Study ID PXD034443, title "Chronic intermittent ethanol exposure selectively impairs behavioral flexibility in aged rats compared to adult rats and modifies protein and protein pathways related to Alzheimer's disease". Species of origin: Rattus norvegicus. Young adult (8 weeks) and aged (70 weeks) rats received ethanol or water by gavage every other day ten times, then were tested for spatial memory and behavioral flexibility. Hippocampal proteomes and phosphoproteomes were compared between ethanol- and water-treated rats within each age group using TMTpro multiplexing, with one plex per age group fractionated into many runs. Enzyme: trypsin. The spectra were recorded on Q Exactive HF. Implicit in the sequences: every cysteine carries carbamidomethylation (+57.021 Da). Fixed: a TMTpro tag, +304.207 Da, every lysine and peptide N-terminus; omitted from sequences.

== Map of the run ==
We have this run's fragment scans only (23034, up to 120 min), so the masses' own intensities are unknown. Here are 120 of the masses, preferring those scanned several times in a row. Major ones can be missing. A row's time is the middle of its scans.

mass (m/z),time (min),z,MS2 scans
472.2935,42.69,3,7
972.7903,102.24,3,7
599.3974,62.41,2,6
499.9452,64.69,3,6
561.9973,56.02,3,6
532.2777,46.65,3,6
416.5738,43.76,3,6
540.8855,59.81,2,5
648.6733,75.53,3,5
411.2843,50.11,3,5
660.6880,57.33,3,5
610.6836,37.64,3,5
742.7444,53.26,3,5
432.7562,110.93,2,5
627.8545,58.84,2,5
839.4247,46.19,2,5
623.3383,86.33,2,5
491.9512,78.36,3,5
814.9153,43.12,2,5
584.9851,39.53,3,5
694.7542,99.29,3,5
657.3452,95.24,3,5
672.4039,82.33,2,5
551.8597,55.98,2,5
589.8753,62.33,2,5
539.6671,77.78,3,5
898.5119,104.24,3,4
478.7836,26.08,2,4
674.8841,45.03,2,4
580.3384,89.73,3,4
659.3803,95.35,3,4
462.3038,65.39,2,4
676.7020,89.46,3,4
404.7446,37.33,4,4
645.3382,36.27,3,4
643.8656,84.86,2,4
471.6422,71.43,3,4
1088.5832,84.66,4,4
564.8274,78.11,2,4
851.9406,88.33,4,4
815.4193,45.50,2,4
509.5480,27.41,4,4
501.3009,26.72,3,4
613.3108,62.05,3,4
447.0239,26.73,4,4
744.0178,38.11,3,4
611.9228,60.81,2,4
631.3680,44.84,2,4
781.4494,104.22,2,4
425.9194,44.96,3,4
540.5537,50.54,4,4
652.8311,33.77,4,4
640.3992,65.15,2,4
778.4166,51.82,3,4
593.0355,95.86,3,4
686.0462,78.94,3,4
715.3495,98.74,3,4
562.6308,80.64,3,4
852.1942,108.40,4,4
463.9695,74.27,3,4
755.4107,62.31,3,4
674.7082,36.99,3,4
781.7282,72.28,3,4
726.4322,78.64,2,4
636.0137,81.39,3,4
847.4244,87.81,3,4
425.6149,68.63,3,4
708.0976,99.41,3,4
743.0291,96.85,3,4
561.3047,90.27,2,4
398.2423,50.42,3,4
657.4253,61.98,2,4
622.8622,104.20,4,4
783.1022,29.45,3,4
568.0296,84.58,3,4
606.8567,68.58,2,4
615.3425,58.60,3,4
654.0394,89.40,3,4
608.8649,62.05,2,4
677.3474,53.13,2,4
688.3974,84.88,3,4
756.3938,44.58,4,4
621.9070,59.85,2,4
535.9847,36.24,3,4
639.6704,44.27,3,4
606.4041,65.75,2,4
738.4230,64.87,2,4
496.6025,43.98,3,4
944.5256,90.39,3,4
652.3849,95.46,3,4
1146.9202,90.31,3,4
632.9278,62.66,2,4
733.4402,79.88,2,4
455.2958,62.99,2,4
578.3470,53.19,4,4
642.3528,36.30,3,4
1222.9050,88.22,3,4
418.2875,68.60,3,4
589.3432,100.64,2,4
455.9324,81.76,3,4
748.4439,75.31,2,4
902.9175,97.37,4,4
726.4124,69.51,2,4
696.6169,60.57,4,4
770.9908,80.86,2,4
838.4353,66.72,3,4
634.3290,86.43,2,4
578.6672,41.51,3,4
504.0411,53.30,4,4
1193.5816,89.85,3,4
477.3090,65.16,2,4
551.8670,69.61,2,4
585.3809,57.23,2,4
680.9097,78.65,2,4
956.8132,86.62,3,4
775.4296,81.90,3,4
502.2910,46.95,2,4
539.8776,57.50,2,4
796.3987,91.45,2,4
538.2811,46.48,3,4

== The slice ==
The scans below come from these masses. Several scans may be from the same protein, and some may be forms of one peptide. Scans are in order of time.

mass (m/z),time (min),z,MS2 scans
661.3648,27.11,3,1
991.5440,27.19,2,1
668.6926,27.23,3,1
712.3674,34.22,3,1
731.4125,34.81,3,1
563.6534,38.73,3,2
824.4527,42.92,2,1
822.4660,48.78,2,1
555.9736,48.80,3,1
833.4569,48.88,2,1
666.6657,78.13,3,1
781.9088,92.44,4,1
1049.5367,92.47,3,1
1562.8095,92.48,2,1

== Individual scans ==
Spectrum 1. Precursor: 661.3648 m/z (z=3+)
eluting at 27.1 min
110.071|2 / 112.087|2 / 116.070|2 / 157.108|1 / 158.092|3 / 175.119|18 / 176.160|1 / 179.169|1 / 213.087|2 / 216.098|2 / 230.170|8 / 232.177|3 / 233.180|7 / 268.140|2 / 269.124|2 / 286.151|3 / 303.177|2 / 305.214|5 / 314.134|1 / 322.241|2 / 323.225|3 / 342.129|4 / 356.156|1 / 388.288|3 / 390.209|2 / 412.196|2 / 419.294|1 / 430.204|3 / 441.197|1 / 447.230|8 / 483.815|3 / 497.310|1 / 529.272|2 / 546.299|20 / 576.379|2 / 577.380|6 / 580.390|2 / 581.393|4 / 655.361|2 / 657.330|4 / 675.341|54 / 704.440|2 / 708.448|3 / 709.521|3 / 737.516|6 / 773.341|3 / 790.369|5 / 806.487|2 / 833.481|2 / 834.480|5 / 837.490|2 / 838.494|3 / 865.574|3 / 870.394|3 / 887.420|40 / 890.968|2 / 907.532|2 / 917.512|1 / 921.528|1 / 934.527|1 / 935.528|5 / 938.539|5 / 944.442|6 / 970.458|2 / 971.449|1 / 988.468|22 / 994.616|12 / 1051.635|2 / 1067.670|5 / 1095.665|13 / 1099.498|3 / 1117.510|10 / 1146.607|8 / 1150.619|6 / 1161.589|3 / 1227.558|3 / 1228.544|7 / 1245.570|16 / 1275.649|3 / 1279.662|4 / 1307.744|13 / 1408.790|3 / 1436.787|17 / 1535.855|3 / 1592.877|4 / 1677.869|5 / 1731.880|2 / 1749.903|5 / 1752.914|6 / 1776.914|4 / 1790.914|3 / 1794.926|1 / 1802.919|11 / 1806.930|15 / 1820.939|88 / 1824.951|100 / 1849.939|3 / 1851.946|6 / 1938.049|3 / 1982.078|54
Match: KQETPDEVGSQR (prob. 0.99)
Source protein: Protein kinase C epsilon type (Prkce, P09216)
Ions assigned: 112.087 (immonium R-17) | 157.108 (y_1-18) | 158.092 (y_1-17) | 175.119 (y_1) | 213.087 (internal PD) | 216.098 (internal SQ) | 286.151 (y_2-17) | 303.177 (y_2) | 305.214 (intact tag) | 314.134 (internal TPD) | 342.129 (internal PDE) | 390.209 (y_3) | 430.204 (y_4-17) | 441.197 (internal PDEV) | 447.230 (y_4) | 529.272 (y_5-17) | 546.299 (y_5) | 655.361 (parent-18(3+)) | 657.330 (y_6-18) | 675.341 (y_6) | 709.521 (a_1) | 737.516 (b_1) | 773.341 (y_7-17) | 790.369 (y_7) | 865.574 (b_2) | 870.394 (y_8-17) | 887.420 (y_8) | 970.458 (y_9-18) | 971.449 (y_9-17) | 988.468 (y_9) | 994.616 (b_3) | 1067.670 (a_4) | 1095.665 (b_4) | 1099.498 (y_10-18) | 1117.510 (y_10) | 1227.558 (y_11-18) | 1228.544 (y_11-17) | 1245.570 (y_11) | 1307.744 (b_6) | 1408.790 (a_7) | 1436.787 (b_7) | 1535.855 (b_8) | 1592.877 (b_9) | 1982.078 (parent)

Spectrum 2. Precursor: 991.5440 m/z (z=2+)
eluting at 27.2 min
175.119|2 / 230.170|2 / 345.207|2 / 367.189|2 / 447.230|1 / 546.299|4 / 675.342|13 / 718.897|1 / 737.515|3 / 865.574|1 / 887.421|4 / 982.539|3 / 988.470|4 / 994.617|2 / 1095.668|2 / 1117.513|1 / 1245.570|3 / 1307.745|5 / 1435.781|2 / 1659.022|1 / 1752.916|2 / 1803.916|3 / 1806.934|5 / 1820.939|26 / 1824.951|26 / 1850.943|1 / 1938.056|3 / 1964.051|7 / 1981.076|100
The same neutral mass as scan 1, in a different charge state and at about the same time. Shared peaks include that scan's y_1, y_4, y_5, y_6, y_8, y_9, y_10 and y_11.
Match: KQETPDEVGSQR (prob. 0.99)
Source protein: Protein kinase C epsilon type (Prkce, P09216)
Ions assigned: 175.119 (y_1) | 447.230 (y_4) | 546.299 (y_5) | 675.342 (y_6) | 718.897 (b_7(2+)) | 737.515 (b_1) | 865.574 (b_2) | 887.421 (y_8) | 982.539 (parent-18(2+)) | 988.470 (y_9) | 994.617 (b_3) | 1095.668 (b_4) | 1117.513 (y_10) | 1245.570 (y_11) | 1307.745 (b_6)

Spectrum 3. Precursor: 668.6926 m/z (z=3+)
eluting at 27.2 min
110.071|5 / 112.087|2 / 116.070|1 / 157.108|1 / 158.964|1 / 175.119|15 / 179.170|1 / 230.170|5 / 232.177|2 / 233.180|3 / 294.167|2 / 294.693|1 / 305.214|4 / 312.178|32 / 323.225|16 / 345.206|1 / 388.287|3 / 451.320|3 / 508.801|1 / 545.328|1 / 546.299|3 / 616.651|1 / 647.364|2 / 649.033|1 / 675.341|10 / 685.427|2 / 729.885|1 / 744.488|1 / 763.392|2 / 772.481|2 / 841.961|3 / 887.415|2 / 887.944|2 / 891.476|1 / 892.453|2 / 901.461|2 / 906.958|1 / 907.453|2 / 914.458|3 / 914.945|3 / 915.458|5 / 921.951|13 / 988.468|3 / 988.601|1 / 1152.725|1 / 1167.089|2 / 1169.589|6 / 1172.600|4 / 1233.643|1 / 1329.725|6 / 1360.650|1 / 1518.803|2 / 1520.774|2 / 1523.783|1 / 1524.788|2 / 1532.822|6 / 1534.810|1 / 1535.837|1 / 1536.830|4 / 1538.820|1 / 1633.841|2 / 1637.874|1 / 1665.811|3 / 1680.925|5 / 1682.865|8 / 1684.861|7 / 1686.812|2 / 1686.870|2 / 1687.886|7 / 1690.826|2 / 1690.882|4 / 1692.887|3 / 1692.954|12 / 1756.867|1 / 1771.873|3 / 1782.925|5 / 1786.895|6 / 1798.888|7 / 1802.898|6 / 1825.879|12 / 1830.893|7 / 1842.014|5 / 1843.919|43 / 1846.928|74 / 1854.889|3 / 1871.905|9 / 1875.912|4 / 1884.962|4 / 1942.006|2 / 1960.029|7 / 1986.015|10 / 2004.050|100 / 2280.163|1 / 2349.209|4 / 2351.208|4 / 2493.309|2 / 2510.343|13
Match: KQETPDEVGSQR and a sodium ion in place of a proton (+21.982 Da), position not fixed by the fragments (prob. 0.40) / none of these (prob. 0.60)
Source protein: Protein kinase C epsilon type (Prkce, P09216), if the peptide is right
Ions assigned: 112.087 (immonium R-17) | 157.108 (y_1-18) | 175.119 (y_1) | 305.214 (intact tag) | 508.801 (b_3(2+)) | 546.299 (y_5) | 675.341 (y_6) | 729.885 (b_7(2+)) | 887.415 (y_8) | 906.958 (b_11-17(2+)) | 907.453 (b_11-17(2+)+i) | 988.468 (y_9) | 988.601 (a_3) | 1329.725 (b_6) | 1684.861 (b_10-17) | 2004.050 (parent)

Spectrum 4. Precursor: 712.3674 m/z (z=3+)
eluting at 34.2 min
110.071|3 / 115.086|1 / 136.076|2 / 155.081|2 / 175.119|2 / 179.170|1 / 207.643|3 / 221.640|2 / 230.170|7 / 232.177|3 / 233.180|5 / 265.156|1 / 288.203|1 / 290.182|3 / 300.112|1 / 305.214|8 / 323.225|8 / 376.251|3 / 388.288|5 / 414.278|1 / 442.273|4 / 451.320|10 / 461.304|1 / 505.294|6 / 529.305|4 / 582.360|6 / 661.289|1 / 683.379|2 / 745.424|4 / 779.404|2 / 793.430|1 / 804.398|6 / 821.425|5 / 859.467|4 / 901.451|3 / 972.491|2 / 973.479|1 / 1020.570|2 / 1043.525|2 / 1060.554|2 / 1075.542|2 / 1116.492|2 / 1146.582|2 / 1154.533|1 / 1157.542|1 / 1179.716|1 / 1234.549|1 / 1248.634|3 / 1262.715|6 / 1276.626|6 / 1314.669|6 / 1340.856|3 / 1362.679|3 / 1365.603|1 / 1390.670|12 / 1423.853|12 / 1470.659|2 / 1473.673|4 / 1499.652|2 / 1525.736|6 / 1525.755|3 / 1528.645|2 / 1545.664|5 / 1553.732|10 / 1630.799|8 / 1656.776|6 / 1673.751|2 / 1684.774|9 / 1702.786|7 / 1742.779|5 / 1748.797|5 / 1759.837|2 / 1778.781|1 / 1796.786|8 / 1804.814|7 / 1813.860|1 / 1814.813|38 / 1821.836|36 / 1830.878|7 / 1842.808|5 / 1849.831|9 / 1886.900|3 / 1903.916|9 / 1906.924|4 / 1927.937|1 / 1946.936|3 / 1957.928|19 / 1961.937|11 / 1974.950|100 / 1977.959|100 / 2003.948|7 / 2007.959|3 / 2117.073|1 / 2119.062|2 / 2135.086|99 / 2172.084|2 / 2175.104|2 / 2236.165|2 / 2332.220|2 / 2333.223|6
Match: AECRPAASENYMK (prob. 0.90)
Source protein: General transcription factor IIF subunit 2 (Gtf2f2, Q01750)
Ions assigned: 136.076 (immonium Y) | 305.214 (intact tag) | 376.251 (b_1) | 451.320 (y_1) | 505.294 (b_2) | 582.360 (y_2) | 745.424 (y_3) | 793.430 (a_4) | 804.398 (b_4-17) | 821.425 (b_4) | 859.467 (y_4) | 901.451 (b_5-17) | 972.491 (b_6-17) | 1043.525 (b_7-17) | 1060.554 (b_7) | 1075.542 (y_6) | 1146.582 (y_7) | 1248.634 (a_9) | 1276.626 (b_9) | 1314.669 (y_9) | 1362.679 (a_10) | 1390.670 (b_10) | 1525.736 (a_11) | 1553.732 (b_11) | 1630.799 (y_11) | 1656.776 (a_12) | 1684.774 (b_12) | 1759.837 (y_12) | 2135.086 (parent)

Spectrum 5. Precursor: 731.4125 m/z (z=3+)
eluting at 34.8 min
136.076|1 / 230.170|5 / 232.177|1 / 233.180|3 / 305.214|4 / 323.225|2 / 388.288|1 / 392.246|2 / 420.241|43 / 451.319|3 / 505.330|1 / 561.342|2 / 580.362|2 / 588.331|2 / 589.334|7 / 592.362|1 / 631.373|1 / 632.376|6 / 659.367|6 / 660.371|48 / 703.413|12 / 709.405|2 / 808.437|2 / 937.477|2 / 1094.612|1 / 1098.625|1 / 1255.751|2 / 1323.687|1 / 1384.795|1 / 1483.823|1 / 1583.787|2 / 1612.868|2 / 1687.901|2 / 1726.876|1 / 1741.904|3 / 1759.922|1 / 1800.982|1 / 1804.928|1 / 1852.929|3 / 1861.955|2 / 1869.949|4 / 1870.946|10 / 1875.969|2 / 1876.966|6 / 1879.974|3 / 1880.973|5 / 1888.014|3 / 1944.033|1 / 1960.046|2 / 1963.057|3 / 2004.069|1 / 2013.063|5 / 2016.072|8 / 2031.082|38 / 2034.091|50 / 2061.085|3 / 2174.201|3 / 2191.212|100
Match: SLSSEENKEEK (prob. 0.90)
Source protein: Steroid receptor RNA activator 1 (Sra1, Q6QGW5)
Ions assigned: 305.214 (intact tag) | 392.246 (b_1) | 451.319 (y_1) | 505.330 (b_2) | 580.362 (y_2) | 592.362 (b_3) | 709.405 (y_3) | 808.437 (b_5) | 937.477 (b_6) | 1255.751 (y_5) | 1384.795 (y_6) | 1483.823 (b_8) | 1612.868 (b_9) | 1687.901 (y_9) | 1741.904 (b_10) | 1800.982 (y_10)

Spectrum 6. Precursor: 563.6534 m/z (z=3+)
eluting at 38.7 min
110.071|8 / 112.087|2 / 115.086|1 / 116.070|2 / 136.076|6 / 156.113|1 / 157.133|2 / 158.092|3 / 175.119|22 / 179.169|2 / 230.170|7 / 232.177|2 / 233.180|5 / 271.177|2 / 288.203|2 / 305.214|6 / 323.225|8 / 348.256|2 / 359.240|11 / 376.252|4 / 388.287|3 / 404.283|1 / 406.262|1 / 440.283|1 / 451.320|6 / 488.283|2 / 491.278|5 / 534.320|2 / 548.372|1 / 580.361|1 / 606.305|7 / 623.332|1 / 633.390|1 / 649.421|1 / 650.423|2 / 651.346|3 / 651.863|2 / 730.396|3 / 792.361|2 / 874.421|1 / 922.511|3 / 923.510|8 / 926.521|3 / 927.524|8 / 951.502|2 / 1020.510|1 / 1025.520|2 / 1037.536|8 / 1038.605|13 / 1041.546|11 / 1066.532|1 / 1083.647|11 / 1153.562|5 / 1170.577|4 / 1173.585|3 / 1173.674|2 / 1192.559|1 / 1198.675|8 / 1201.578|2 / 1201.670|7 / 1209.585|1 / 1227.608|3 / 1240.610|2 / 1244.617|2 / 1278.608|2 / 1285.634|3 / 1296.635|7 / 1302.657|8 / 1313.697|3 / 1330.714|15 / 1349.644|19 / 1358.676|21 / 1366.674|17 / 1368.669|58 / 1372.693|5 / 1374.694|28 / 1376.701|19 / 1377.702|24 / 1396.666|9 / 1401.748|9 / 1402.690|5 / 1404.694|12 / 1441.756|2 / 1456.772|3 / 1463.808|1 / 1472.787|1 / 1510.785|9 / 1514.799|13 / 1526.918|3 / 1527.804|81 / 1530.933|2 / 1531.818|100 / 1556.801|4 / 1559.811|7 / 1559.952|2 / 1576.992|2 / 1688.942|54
Match: ADDKYEALR (prob. 0.99)
Source protein: Synergin gamma (Synrg, Q9JKC9)
Ions assigned: 112.087 (immonium R-17) | 136.076 (immonium Y) | 158.092 (y_1-17) | 175.119 (y_1) | 271.177 (y_2-17) | 288.203 (y_2) | 305.214 (intact tag) | 348.256 (a_1) | 359.240 (y_3) | 376.252 (b_1) | 488.283 (y_4) | 491.278 (b_2) | 606.305 (b_3) | 651.346 (y_5) | 1038.605 (b_4) | 1083.647 (y_6) | 1173.674 (a_5) | 1198.675 (y_7) | 1201.670 (b_5) | 1313.697 (y_8) | 1330.714 (b_6) | 1401.748 (b_7) | 1688.942 (parent)

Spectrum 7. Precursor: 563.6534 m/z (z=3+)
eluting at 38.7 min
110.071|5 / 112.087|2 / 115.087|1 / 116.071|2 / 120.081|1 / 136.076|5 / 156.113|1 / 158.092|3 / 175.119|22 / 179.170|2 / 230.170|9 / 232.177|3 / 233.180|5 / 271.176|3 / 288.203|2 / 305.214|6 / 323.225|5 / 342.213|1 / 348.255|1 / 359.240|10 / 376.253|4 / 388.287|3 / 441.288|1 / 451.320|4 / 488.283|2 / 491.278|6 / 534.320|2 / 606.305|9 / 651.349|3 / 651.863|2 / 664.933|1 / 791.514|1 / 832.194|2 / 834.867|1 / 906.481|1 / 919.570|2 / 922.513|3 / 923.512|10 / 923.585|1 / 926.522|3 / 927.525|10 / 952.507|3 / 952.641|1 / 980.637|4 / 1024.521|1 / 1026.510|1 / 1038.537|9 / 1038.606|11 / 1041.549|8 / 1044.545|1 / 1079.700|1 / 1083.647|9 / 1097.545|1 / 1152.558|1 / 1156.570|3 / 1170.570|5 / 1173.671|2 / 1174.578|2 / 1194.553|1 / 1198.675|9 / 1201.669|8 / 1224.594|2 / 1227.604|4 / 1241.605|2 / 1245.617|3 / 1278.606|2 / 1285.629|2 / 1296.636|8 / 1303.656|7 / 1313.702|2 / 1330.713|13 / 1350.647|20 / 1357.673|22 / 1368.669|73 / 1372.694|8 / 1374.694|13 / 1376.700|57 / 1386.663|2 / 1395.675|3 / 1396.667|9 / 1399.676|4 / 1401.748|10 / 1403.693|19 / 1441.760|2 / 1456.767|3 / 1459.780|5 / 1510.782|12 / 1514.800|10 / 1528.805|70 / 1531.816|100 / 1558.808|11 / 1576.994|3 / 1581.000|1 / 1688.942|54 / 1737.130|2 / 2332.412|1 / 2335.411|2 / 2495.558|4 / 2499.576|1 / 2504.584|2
The same precursor as scan 6 and at about the same time. Shared peaks include that scan's y_1, y_2, y_3, y_4, y_5, y_6, y_7 and y_8.
Match: ADDKYEALR (prob. 0.99)
Source protein: Synergin gamma (Synrg, Q9JKC9)
Ions assigned: 112.087 (immonium R-17) | 136.076 (immonium Y) | 158.092 (y_1-17) | 175.119 (y_1) | 271.176 (y_2-17) | 288.203 (y_2) | 305.214 (intact tag) | 342.213 (y_3-17) | 348.255 (a_1) | 359.240 (y_3) | 376.253 (b_1) | 488.283 (y_4) | 491.278 (b_2) | 606.305 (b_3) | 651.349 (y_5) | 1038.606 (b_4) | 1083.647 (y_6) | 1173.671 (a_5) | 1198.675 (y_7) | 1201.669 (b_5) | 1313.702 (y_8) | 1330.713 (b_6) | 1401.748 (b_7) | 1688.942 (parent)

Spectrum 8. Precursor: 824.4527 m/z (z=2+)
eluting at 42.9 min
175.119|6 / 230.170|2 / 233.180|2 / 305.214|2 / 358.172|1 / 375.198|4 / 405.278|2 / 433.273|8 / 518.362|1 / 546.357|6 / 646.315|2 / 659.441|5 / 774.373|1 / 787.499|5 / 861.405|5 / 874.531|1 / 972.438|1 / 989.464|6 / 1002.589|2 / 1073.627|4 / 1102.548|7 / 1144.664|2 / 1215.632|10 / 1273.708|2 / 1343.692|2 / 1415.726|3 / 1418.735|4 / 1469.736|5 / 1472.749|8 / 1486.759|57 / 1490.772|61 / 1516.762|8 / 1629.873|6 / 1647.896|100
Match: QLLQSQAAEAER (prob. 0.99)
Source protein: Adenomatous polyposis coli protein (Apc, P70478)
Ions assigned: 175.119 (y_1) | 305.214 (intact tag) | 358.172 (y_3-17) | 375.198 (y_3) | 405.278 (a_1) | 433.273 (b_1) | 518.362 (a_2) | 546.357 (b_2) | 646.315 (y_6) | 659.441 (b_3) | 774.373 (y_7) | 787.499 (b_4) | 861.405 (y_8) | 874.531 (b_5) | 972.438 (y_9-17) | 989.464 (y_9) | 1002.589 (b_6) | 1073.627 (b_7) | 1102.548 (y_10) | 1144.664 (b_8) | 1215.632 (y_11) | 1273.708 (b_9) | 1647.896 (parent)

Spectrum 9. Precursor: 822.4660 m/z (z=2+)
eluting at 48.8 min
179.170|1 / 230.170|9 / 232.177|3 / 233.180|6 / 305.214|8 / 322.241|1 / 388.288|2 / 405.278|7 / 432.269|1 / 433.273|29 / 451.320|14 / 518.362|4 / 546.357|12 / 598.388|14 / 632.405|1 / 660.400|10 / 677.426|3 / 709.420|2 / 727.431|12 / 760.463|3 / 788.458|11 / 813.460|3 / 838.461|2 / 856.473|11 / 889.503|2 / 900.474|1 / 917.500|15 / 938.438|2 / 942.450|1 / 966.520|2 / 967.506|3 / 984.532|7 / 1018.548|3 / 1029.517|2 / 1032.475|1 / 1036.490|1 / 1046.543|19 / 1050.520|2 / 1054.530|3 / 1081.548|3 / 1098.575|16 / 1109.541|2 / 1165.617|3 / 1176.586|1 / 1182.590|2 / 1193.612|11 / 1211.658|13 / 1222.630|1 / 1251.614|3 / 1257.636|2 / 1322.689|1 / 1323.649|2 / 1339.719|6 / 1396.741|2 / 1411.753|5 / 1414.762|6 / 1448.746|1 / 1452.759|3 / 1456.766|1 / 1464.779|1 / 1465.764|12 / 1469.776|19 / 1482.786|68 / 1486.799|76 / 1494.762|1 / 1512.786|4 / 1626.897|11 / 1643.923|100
Match: QINQEEFK (prob. 0.99)
Source protein: Protein kinase C epsilon type (Prkce, P09216)
Ions assigned: 305.214 (intact tag) | 405.278 (a_1) | 433.273 (b_1) | 451.320 (y_1) | 518.362 (a_2) | 546.357 (b_2) | 598.388 (y_2) | 632.405 (a_3) | 660.400 (b_3) | 709.420 (y_3-18) | 727.431 (y_3) | 760.463 (a_4) | 788.458 (b_4) | 813.460 (parent-18(2+)) | 838.461 (y_4-18) | 856.473 (y_4) | 889.503 (a_5) | 900.474 (b_5-17) | 917.500 (b_5) | 966.520 (y_5-18) | 967.506 (y_5-17) | 984.532 (y_5) | 1018.548 (a_6) | 1029.517 (b_6-17) | 1046.543 (b_6) | 1081.548 (y_6-17) | 1098.575 (y_6) | 1165.617 (a_7) | 1176.586 (b_7-17) | 1193.612 (b_7) | 1211.658 (y_7) | 1643.923 (parent)

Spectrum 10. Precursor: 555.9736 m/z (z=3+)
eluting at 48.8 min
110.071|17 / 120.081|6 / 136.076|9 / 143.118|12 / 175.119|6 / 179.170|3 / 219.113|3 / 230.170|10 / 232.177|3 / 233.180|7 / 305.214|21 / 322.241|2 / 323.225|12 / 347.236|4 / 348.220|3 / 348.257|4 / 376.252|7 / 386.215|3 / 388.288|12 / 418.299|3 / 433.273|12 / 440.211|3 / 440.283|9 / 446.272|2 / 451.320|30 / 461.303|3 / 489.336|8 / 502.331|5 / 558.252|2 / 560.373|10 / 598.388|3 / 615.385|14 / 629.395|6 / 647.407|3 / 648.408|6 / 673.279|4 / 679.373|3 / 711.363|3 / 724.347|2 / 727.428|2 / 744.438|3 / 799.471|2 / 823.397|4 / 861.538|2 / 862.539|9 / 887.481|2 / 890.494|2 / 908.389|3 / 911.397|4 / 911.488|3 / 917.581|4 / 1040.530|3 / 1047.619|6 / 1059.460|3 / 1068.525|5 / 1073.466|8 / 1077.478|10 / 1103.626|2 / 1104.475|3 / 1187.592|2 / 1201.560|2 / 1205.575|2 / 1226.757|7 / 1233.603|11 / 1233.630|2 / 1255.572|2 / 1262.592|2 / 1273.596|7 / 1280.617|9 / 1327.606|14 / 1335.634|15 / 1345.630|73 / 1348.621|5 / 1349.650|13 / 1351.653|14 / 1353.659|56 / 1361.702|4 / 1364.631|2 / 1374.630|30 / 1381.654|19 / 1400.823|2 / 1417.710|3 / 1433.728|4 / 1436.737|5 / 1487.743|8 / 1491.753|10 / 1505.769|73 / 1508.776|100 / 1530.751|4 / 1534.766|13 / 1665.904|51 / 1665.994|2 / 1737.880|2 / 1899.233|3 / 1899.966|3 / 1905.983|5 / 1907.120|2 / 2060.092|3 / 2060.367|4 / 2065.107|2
Match: no confident match

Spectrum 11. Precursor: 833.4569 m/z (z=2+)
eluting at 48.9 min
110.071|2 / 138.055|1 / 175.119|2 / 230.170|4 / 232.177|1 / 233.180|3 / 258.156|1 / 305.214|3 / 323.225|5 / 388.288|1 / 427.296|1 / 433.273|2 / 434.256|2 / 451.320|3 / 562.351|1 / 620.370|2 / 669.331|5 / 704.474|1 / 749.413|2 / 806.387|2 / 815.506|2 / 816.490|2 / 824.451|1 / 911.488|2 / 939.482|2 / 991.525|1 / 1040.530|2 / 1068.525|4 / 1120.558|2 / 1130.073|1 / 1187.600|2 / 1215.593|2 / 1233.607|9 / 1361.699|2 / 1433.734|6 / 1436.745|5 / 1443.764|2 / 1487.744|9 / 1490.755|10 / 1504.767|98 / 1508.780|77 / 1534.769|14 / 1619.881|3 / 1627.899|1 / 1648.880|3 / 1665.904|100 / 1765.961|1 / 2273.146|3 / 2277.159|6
Match: QINQEEFK + a sodium ion in place of a proton (+21.982 Da) (site open) (prob. 0.40) / none of these (prob. 0.60)
Source protein: Protein kinase C epsilon type (Prkce, P09216), if the peptide is right
Ions assigned: 305.214 (intact tag) | 433.273 (b_1) | 451.320 (y_1) | 824.451 (parent-18(2+)) | 911.488 (a_5) | 939.482 (b_5) | 1040.530 (a_6) | 1068.525 (b_6) | 1120.558 (y_6) | 1187.600 (a_7) | 1215.593 (b_7) | 1665.904 (parent)

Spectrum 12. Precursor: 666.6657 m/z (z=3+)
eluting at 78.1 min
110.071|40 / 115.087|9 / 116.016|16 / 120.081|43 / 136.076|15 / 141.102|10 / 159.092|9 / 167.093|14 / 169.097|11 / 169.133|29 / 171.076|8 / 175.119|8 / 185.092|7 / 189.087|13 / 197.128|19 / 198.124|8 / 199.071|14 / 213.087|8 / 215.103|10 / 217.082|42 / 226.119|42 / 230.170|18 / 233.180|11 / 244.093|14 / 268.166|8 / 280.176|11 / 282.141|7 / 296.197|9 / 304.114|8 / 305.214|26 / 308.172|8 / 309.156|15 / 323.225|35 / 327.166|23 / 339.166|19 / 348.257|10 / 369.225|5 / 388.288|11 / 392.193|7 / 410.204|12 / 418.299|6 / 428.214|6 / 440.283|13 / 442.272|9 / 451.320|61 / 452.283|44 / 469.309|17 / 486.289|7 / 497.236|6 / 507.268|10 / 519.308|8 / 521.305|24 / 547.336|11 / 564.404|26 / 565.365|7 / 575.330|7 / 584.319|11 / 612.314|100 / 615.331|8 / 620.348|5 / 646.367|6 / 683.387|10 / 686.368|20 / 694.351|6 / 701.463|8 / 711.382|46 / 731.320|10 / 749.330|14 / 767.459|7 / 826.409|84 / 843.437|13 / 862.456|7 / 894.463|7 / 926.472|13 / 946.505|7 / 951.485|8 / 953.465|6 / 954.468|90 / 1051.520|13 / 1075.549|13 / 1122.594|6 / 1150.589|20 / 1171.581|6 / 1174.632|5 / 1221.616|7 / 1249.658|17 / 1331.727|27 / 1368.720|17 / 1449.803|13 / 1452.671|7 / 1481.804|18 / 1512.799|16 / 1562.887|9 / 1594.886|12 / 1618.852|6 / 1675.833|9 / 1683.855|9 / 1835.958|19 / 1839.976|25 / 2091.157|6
Match: FCVDQPVVPQTTSES (prob. 0.99)
Source protein: Bcl7b protein (Bcl7b, A0A9K3Y829)
Ions assigned: 120.081 (immonium F) | 217.082 (y_2-18) | 296.197 (internal PVV) | 304.114 (y_3-18) | 305.214 (intact tag) | 309.156 (internal PQT-18) | 327.166 (internal PQT) | 428.214 (internal PQTT) | 452.283 (b_1) | 521.305 (internal PVVPQ) | 584.319 (a_2) | 612.314 (b_2) | 683.387 (a_3) | 711.382 (b_3) | 731.320 (y_7-18) | 749.330 (y_7) | 826.409 (b_4) | 926.472 (a_5) | 954.468 (b_5) | 1051.520 (b_6) | 1122.594 (a_7) | 1150.589 (b_7) | 1249.658 (b_8)

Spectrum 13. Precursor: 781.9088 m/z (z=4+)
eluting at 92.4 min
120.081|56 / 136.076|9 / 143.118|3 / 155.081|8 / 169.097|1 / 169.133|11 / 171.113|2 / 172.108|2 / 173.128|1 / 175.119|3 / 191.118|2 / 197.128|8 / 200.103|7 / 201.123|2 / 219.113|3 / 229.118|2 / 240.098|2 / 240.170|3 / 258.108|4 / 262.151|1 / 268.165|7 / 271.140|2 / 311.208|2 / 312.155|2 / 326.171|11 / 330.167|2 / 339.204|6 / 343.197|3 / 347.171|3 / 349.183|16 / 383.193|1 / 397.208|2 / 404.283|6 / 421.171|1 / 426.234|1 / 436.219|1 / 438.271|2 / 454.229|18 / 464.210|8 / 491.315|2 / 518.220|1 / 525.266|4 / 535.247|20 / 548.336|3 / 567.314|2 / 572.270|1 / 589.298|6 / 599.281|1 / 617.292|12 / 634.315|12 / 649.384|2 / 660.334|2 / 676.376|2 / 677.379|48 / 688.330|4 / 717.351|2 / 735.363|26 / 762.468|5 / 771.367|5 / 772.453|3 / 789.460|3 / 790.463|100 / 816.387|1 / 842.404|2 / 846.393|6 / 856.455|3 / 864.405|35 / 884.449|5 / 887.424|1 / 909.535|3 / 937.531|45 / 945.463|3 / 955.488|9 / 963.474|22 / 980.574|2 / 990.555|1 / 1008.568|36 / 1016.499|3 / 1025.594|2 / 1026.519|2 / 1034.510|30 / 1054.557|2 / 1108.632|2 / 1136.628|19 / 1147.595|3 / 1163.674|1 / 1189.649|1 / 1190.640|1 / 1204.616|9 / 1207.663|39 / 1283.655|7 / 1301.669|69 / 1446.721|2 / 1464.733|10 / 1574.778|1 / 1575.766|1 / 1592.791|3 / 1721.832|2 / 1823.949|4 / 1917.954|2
Match: VSGELFAQAPVEQYPGIAVETVADSSR (prob. 0.99)
Source protein: Adaptin ear-binding coat-associated protein 1 (Necap1, P69682)
Ions assigned: 120.081 (immonium F) | 136.076 (immonium Y) | 143.118 (internal GI-28) | 155.081 (internal PG) | 169.097 (internal AP) | 169.133 (internal PV-28) | 171.113 (internal GI) | 172.108 (internal AQ-28) | 173.128 (internal TV-28) | 175.119 (y_1) | 191.118 (internal FA-28) | 197.128 (internal PV) | 200.103 (internal AQ) | 201.123 (internal TV) | 219.113 (internal FA) | 229.118 (internal VE) | 240.098 (internal EQ-18) | 258.108 (internal EQ) | 262.151 (y_2) | 268.165 (internal APV) | 271.140 (internal AQA) | 312.155 (internal VET-18) | 326.171 (internal PVE) | 330.167 (internal VET) | 339.204 (internal PGIA) | 347.171 (internal FAQ) | 349.183 (y_3) | 397.208 (internal APVE) | 404.283 (b_1) | 421.171 (internal EQY) | 438.271 (internal PGIAV) | 454.229 (internal PVEQ) | 464.210 (y_4) | 491.315 (b_2) | 518.220 (y_5-17) | 535.247 (y_5) | 548.336 (b_3) | 567.314 (internal PGIAVE) | 617.292 (y_6-17) | 634.315 (y_6) | 649.384 (a_4) | 677.379 (b_4) | 717.351 (y_7-18) | 735.363 (y_7) | 762.468 (a_5) | 772.453 (b_5-18) | 790.463 (b_5) | 846.393 (y_8-18) | 864.405 (y_8) | 909.535 (a_6) | 937.531 (b_6) | 945.463 (y_9-18) | 963.474 (y_9) | 980.574 (a_7) | 990.555 (b_7-18) | 1008.568 (b_7) | 1016.499 (y_10-18) | 1034.510 (y_10) | 1108.632 (a_8) | 1136.628 (b_8) | 1147.595 (y_11) | 1189.649 (b_9-18) | 1190.640 (b_9-17) | 1204.616 (y_12) | 1207.663 (b_9) | 1283.655 (y_13-18) | 1301.669 (y_13) | 1446.721 (y_14-18) | 1464.733 (y_14) | 1574.778 (y_15-18) | 1575.766 (y_15-17) | 1592.791 (y_15) | 1721.832 (y_16) | 1823.949 (b_14) | 1917.954 (y_18)

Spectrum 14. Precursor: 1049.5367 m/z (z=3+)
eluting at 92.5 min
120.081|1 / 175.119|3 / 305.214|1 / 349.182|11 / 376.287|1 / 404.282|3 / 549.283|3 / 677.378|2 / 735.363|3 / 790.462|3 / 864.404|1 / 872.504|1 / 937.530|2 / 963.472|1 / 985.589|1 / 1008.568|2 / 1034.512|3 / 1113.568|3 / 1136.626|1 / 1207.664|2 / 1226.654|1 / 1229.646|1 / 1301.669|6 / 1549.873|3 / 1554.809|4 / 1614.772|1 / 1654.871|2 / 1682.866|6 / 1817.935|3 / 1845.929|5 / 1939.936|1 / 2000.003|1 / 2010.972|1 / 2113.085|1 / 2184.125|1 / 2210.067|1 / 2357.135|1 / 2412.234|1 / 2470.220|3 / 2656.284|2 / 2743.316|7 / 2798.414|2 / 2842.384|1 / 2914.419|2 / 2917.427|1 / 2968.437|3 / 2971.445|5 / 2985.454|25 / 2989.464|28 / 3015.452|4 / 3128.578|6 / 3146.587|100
Compared with scan 13, this peptide measures about 21.98 Da heavier. Recurring here: scan 13's b_9, y_1, y_3, y_7, y_8, y_9, y_10 and y_13. Shifted by that mass: that scan's b_14 to 1845.929, y_18 to 1939.936.
Match: VSGELFAQAPVEQYPGIAVETVADSSR plus a sodium ion in place of a proton (+21.982 Da), site not determined (prob. 0.90)
Source protein: Adaptin ear-binding coat-associated protein 1 (Necap1, P69682)
Ions assigned: 120.081 (immonium F) | 175.119 (y_1) | 305.214 (intact tag) | 349.182 (y_3) | 376.287 (a_1) | 404.282 (b_1) | 677.378 (b_4) | 735.363 (y_7) | 790.462 (b_5) | 864.404 (y_8) | 937.530 (b_6) | 963.472 (y_9) | 1008.568 (b_7) | 1034.512 (y_10) | 1136.626 (b_8) | 1207.664 (b_9) | 1301.669 (y_13) | 1554.809 (b_12) | 1654.871 (a_13) | 1682.866 (b_13) | 1817.935 (a_14) | 1845.929 (b_14) | 1939.936 (y_18) | 2000.003 (b_16) | 2010.972 (y_19) | 2113.085 (b_17) | 2184.125 (b_18) | 2210.067 (y_21) | 2357.135 (y_22) | 2412.234 (b_20) | 2470.220 (y_23) | 2656.284 (y_25) | 2743.316 (y_26) | 2798.414 (b_24) | 3146.587 (parent)

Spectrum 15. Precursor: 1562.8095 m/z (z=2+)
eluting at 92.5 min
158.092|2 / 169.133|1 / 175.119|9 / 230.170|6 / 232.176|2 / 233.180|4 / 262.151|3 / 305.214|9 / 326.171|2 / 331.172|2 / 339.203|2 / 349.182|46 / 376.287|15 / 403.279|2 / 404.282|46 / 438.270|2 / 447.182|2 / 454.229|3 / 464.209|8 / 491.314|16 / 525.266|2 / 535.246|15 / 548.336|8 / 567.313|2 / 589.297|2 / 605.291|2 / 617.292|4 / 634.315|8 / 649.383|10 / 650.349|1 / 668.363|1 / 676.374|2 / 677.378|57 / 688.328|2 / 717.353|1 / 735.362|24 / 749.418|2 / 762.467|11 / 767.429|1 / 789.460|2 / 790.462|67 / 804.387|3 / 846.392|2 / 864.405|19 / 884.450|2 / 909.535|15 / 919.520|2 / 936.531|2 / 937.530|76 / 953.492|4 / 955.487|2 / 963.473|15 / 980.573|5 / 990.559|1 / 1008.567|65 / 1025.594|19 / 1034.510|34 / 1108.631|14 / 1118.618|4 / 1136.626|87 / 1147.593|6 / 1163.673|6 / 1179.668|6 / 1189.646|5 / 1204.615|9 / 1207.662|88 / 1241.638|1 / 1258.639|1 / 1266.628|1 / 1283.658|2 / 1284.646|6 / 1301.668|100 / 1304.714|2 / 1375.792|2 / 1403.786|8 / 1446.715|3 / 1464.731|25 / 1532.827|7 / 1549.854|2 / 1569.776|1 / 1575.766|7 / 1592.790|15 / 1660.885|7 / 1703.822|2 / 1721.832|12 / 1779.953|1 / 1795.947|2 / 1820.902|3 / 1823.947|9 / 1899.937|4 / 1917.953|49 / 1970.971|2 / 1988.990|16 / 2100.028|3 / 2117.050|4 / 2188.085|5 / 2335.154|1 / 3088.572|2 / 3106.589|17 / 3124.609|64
The same neutral mass as scan 13, at another charge and at about the same time. Shared peaks include scan 13's y_10, y_11, y_12, y_13, y_14, y_15, y_16 and y_18.
Match: VSGELFAQAPVEQYPGIAVETVADSSR (prob. 0.99)
Source protein: Adaptin ear-binding coat-associated protein 1 (Necap1, P69682)
Ions assigned: 158.092 (y_1-17) | 175.119 (y_1) | 262.151 (y_2) | 305.214 (intact tag) | 326.171 (internal PVE) | 331.172 (y_3-18) | 339.203 (internal PGIA) | 349.182 (y_3) | 376.287 (a_1) | 404.282 (b_1) | 438.270 (internal PGIAV) | 447.182 (y_4-17) | 454.229 (internal PVEQ) | 464.209 (y_4) | 491.314 (b_2) | 535.246 (y_5) | 548.336 (b_3) | 567.313 (internal PGIAVE) | 617.292 (y_6-17) | 634.315 (y_6) | 649.383 (a_4) | 677.378 (b_4) | 717.353 (y_7-18) | 735.362 (y_7) | 762.467 (a_5) | 790.462 (b_5) | 846.392 (y_8-18) | 864.405 (y_8) | 909.535 (a_6) | 919.520 (b_6-18) | 937.530 (b_6) | 963.473 (y_9) | 980.573 (a_7) | 990.559 (b_7-18) | 1008.567 (b_7) | 1034.510 (y_10) | 1108.631 (a_8) | 1118.618 (b_8-18) | 1136.626 (b_8) | 1147.593 (y_11) | 1179.668 (a_9) | 1189.646 (b_9-18) | 1204.615 (y_12) | 1207.662 (b_9) | 1283.658 (y_13-18) | 1284.646 (y_13-17) | 1301.668 (y_13) | 1304.714 (b_10) | 1375.792 (a_11) | 1403.786 (b_11) | 1446.715 (y_14-18) | 1464.731 (y_14) | 1532.827 (b_12) | 1575.766 (y_15-17) | 1592.790 (y_15) | 1660.885 (b_13) | 1703.822 (y_16-18) | 1721.832 (y_16) | 1795.947 (a_14) | 1820.902 (y_17) | 1823.947 (b_14) | 1899.937 (y_18-18) | 1917.953 (y_18) | 1970.971 (y_19-18) | 1988.990 (y_19) | 2100.028 (y_20-17) | 2117.050 (y_20) | 2188.085 (y_21) | 2335.154 (y_22) | 3124.609 (parent)

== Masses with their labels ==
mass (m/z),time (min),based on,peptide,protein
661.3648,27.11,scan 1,KQETPDEVGSQR,Prkce
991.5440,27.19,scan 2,KQETPDEVGSQR,Prkce
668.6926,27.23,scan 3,"KQETPDEVGSQR and a sodium ion in place of a proton (+21.982 Da), position not fixed by the fragments (only a guess)","Prkce, if the peptide is right"
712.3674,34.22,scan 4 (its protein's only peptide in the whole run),AECRPAASENYMK,Gtf2f2 (rests on one peptide)
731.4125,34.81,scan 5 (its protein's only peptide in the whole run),SLSSEENKEEK,Sra1 (rests on one peptide)
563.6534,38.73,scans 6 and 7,ADDKYEALR,Synrg
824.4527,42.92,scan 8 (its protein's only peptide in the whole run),QLLQSQAAEAER,Apc (rests on one peptide)
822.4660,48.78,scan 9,QINQEEFK,Prkce
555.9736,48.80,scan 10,not assigned,-
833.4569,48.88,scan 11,"QINQEEFK, carrying a sodium ion in place of a proton (+21.982 Da) at an undetermined site (only a guess)","Prkce, if the peptide is right"
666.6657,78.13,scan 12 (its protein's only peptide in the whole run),FCVDQPVVPQTTSES,Bcl7b (rests on one peptide)
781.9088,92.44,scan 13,VSGELFAQAPVEQYPGIAVETVADSSR,Necap1
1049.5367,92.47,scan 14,"VSGELFAQAPVEQYPGIAVETVADSSR and a sodium ion in place of a proton (+21.982 Da), position not fixed by the fragments",Necap1
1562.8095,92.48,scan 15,VSGELFAQAPVEQYPGIAVETVADSSR,Necap1

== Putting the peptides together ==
- Scans 1, 2 and 9: 2 peptides of Protein kinase C epsilon type (Prkce, P09216). These scans cover residues 225-236 and 719-726 of its 737 residues. Scans 3 and 11 may belong here too.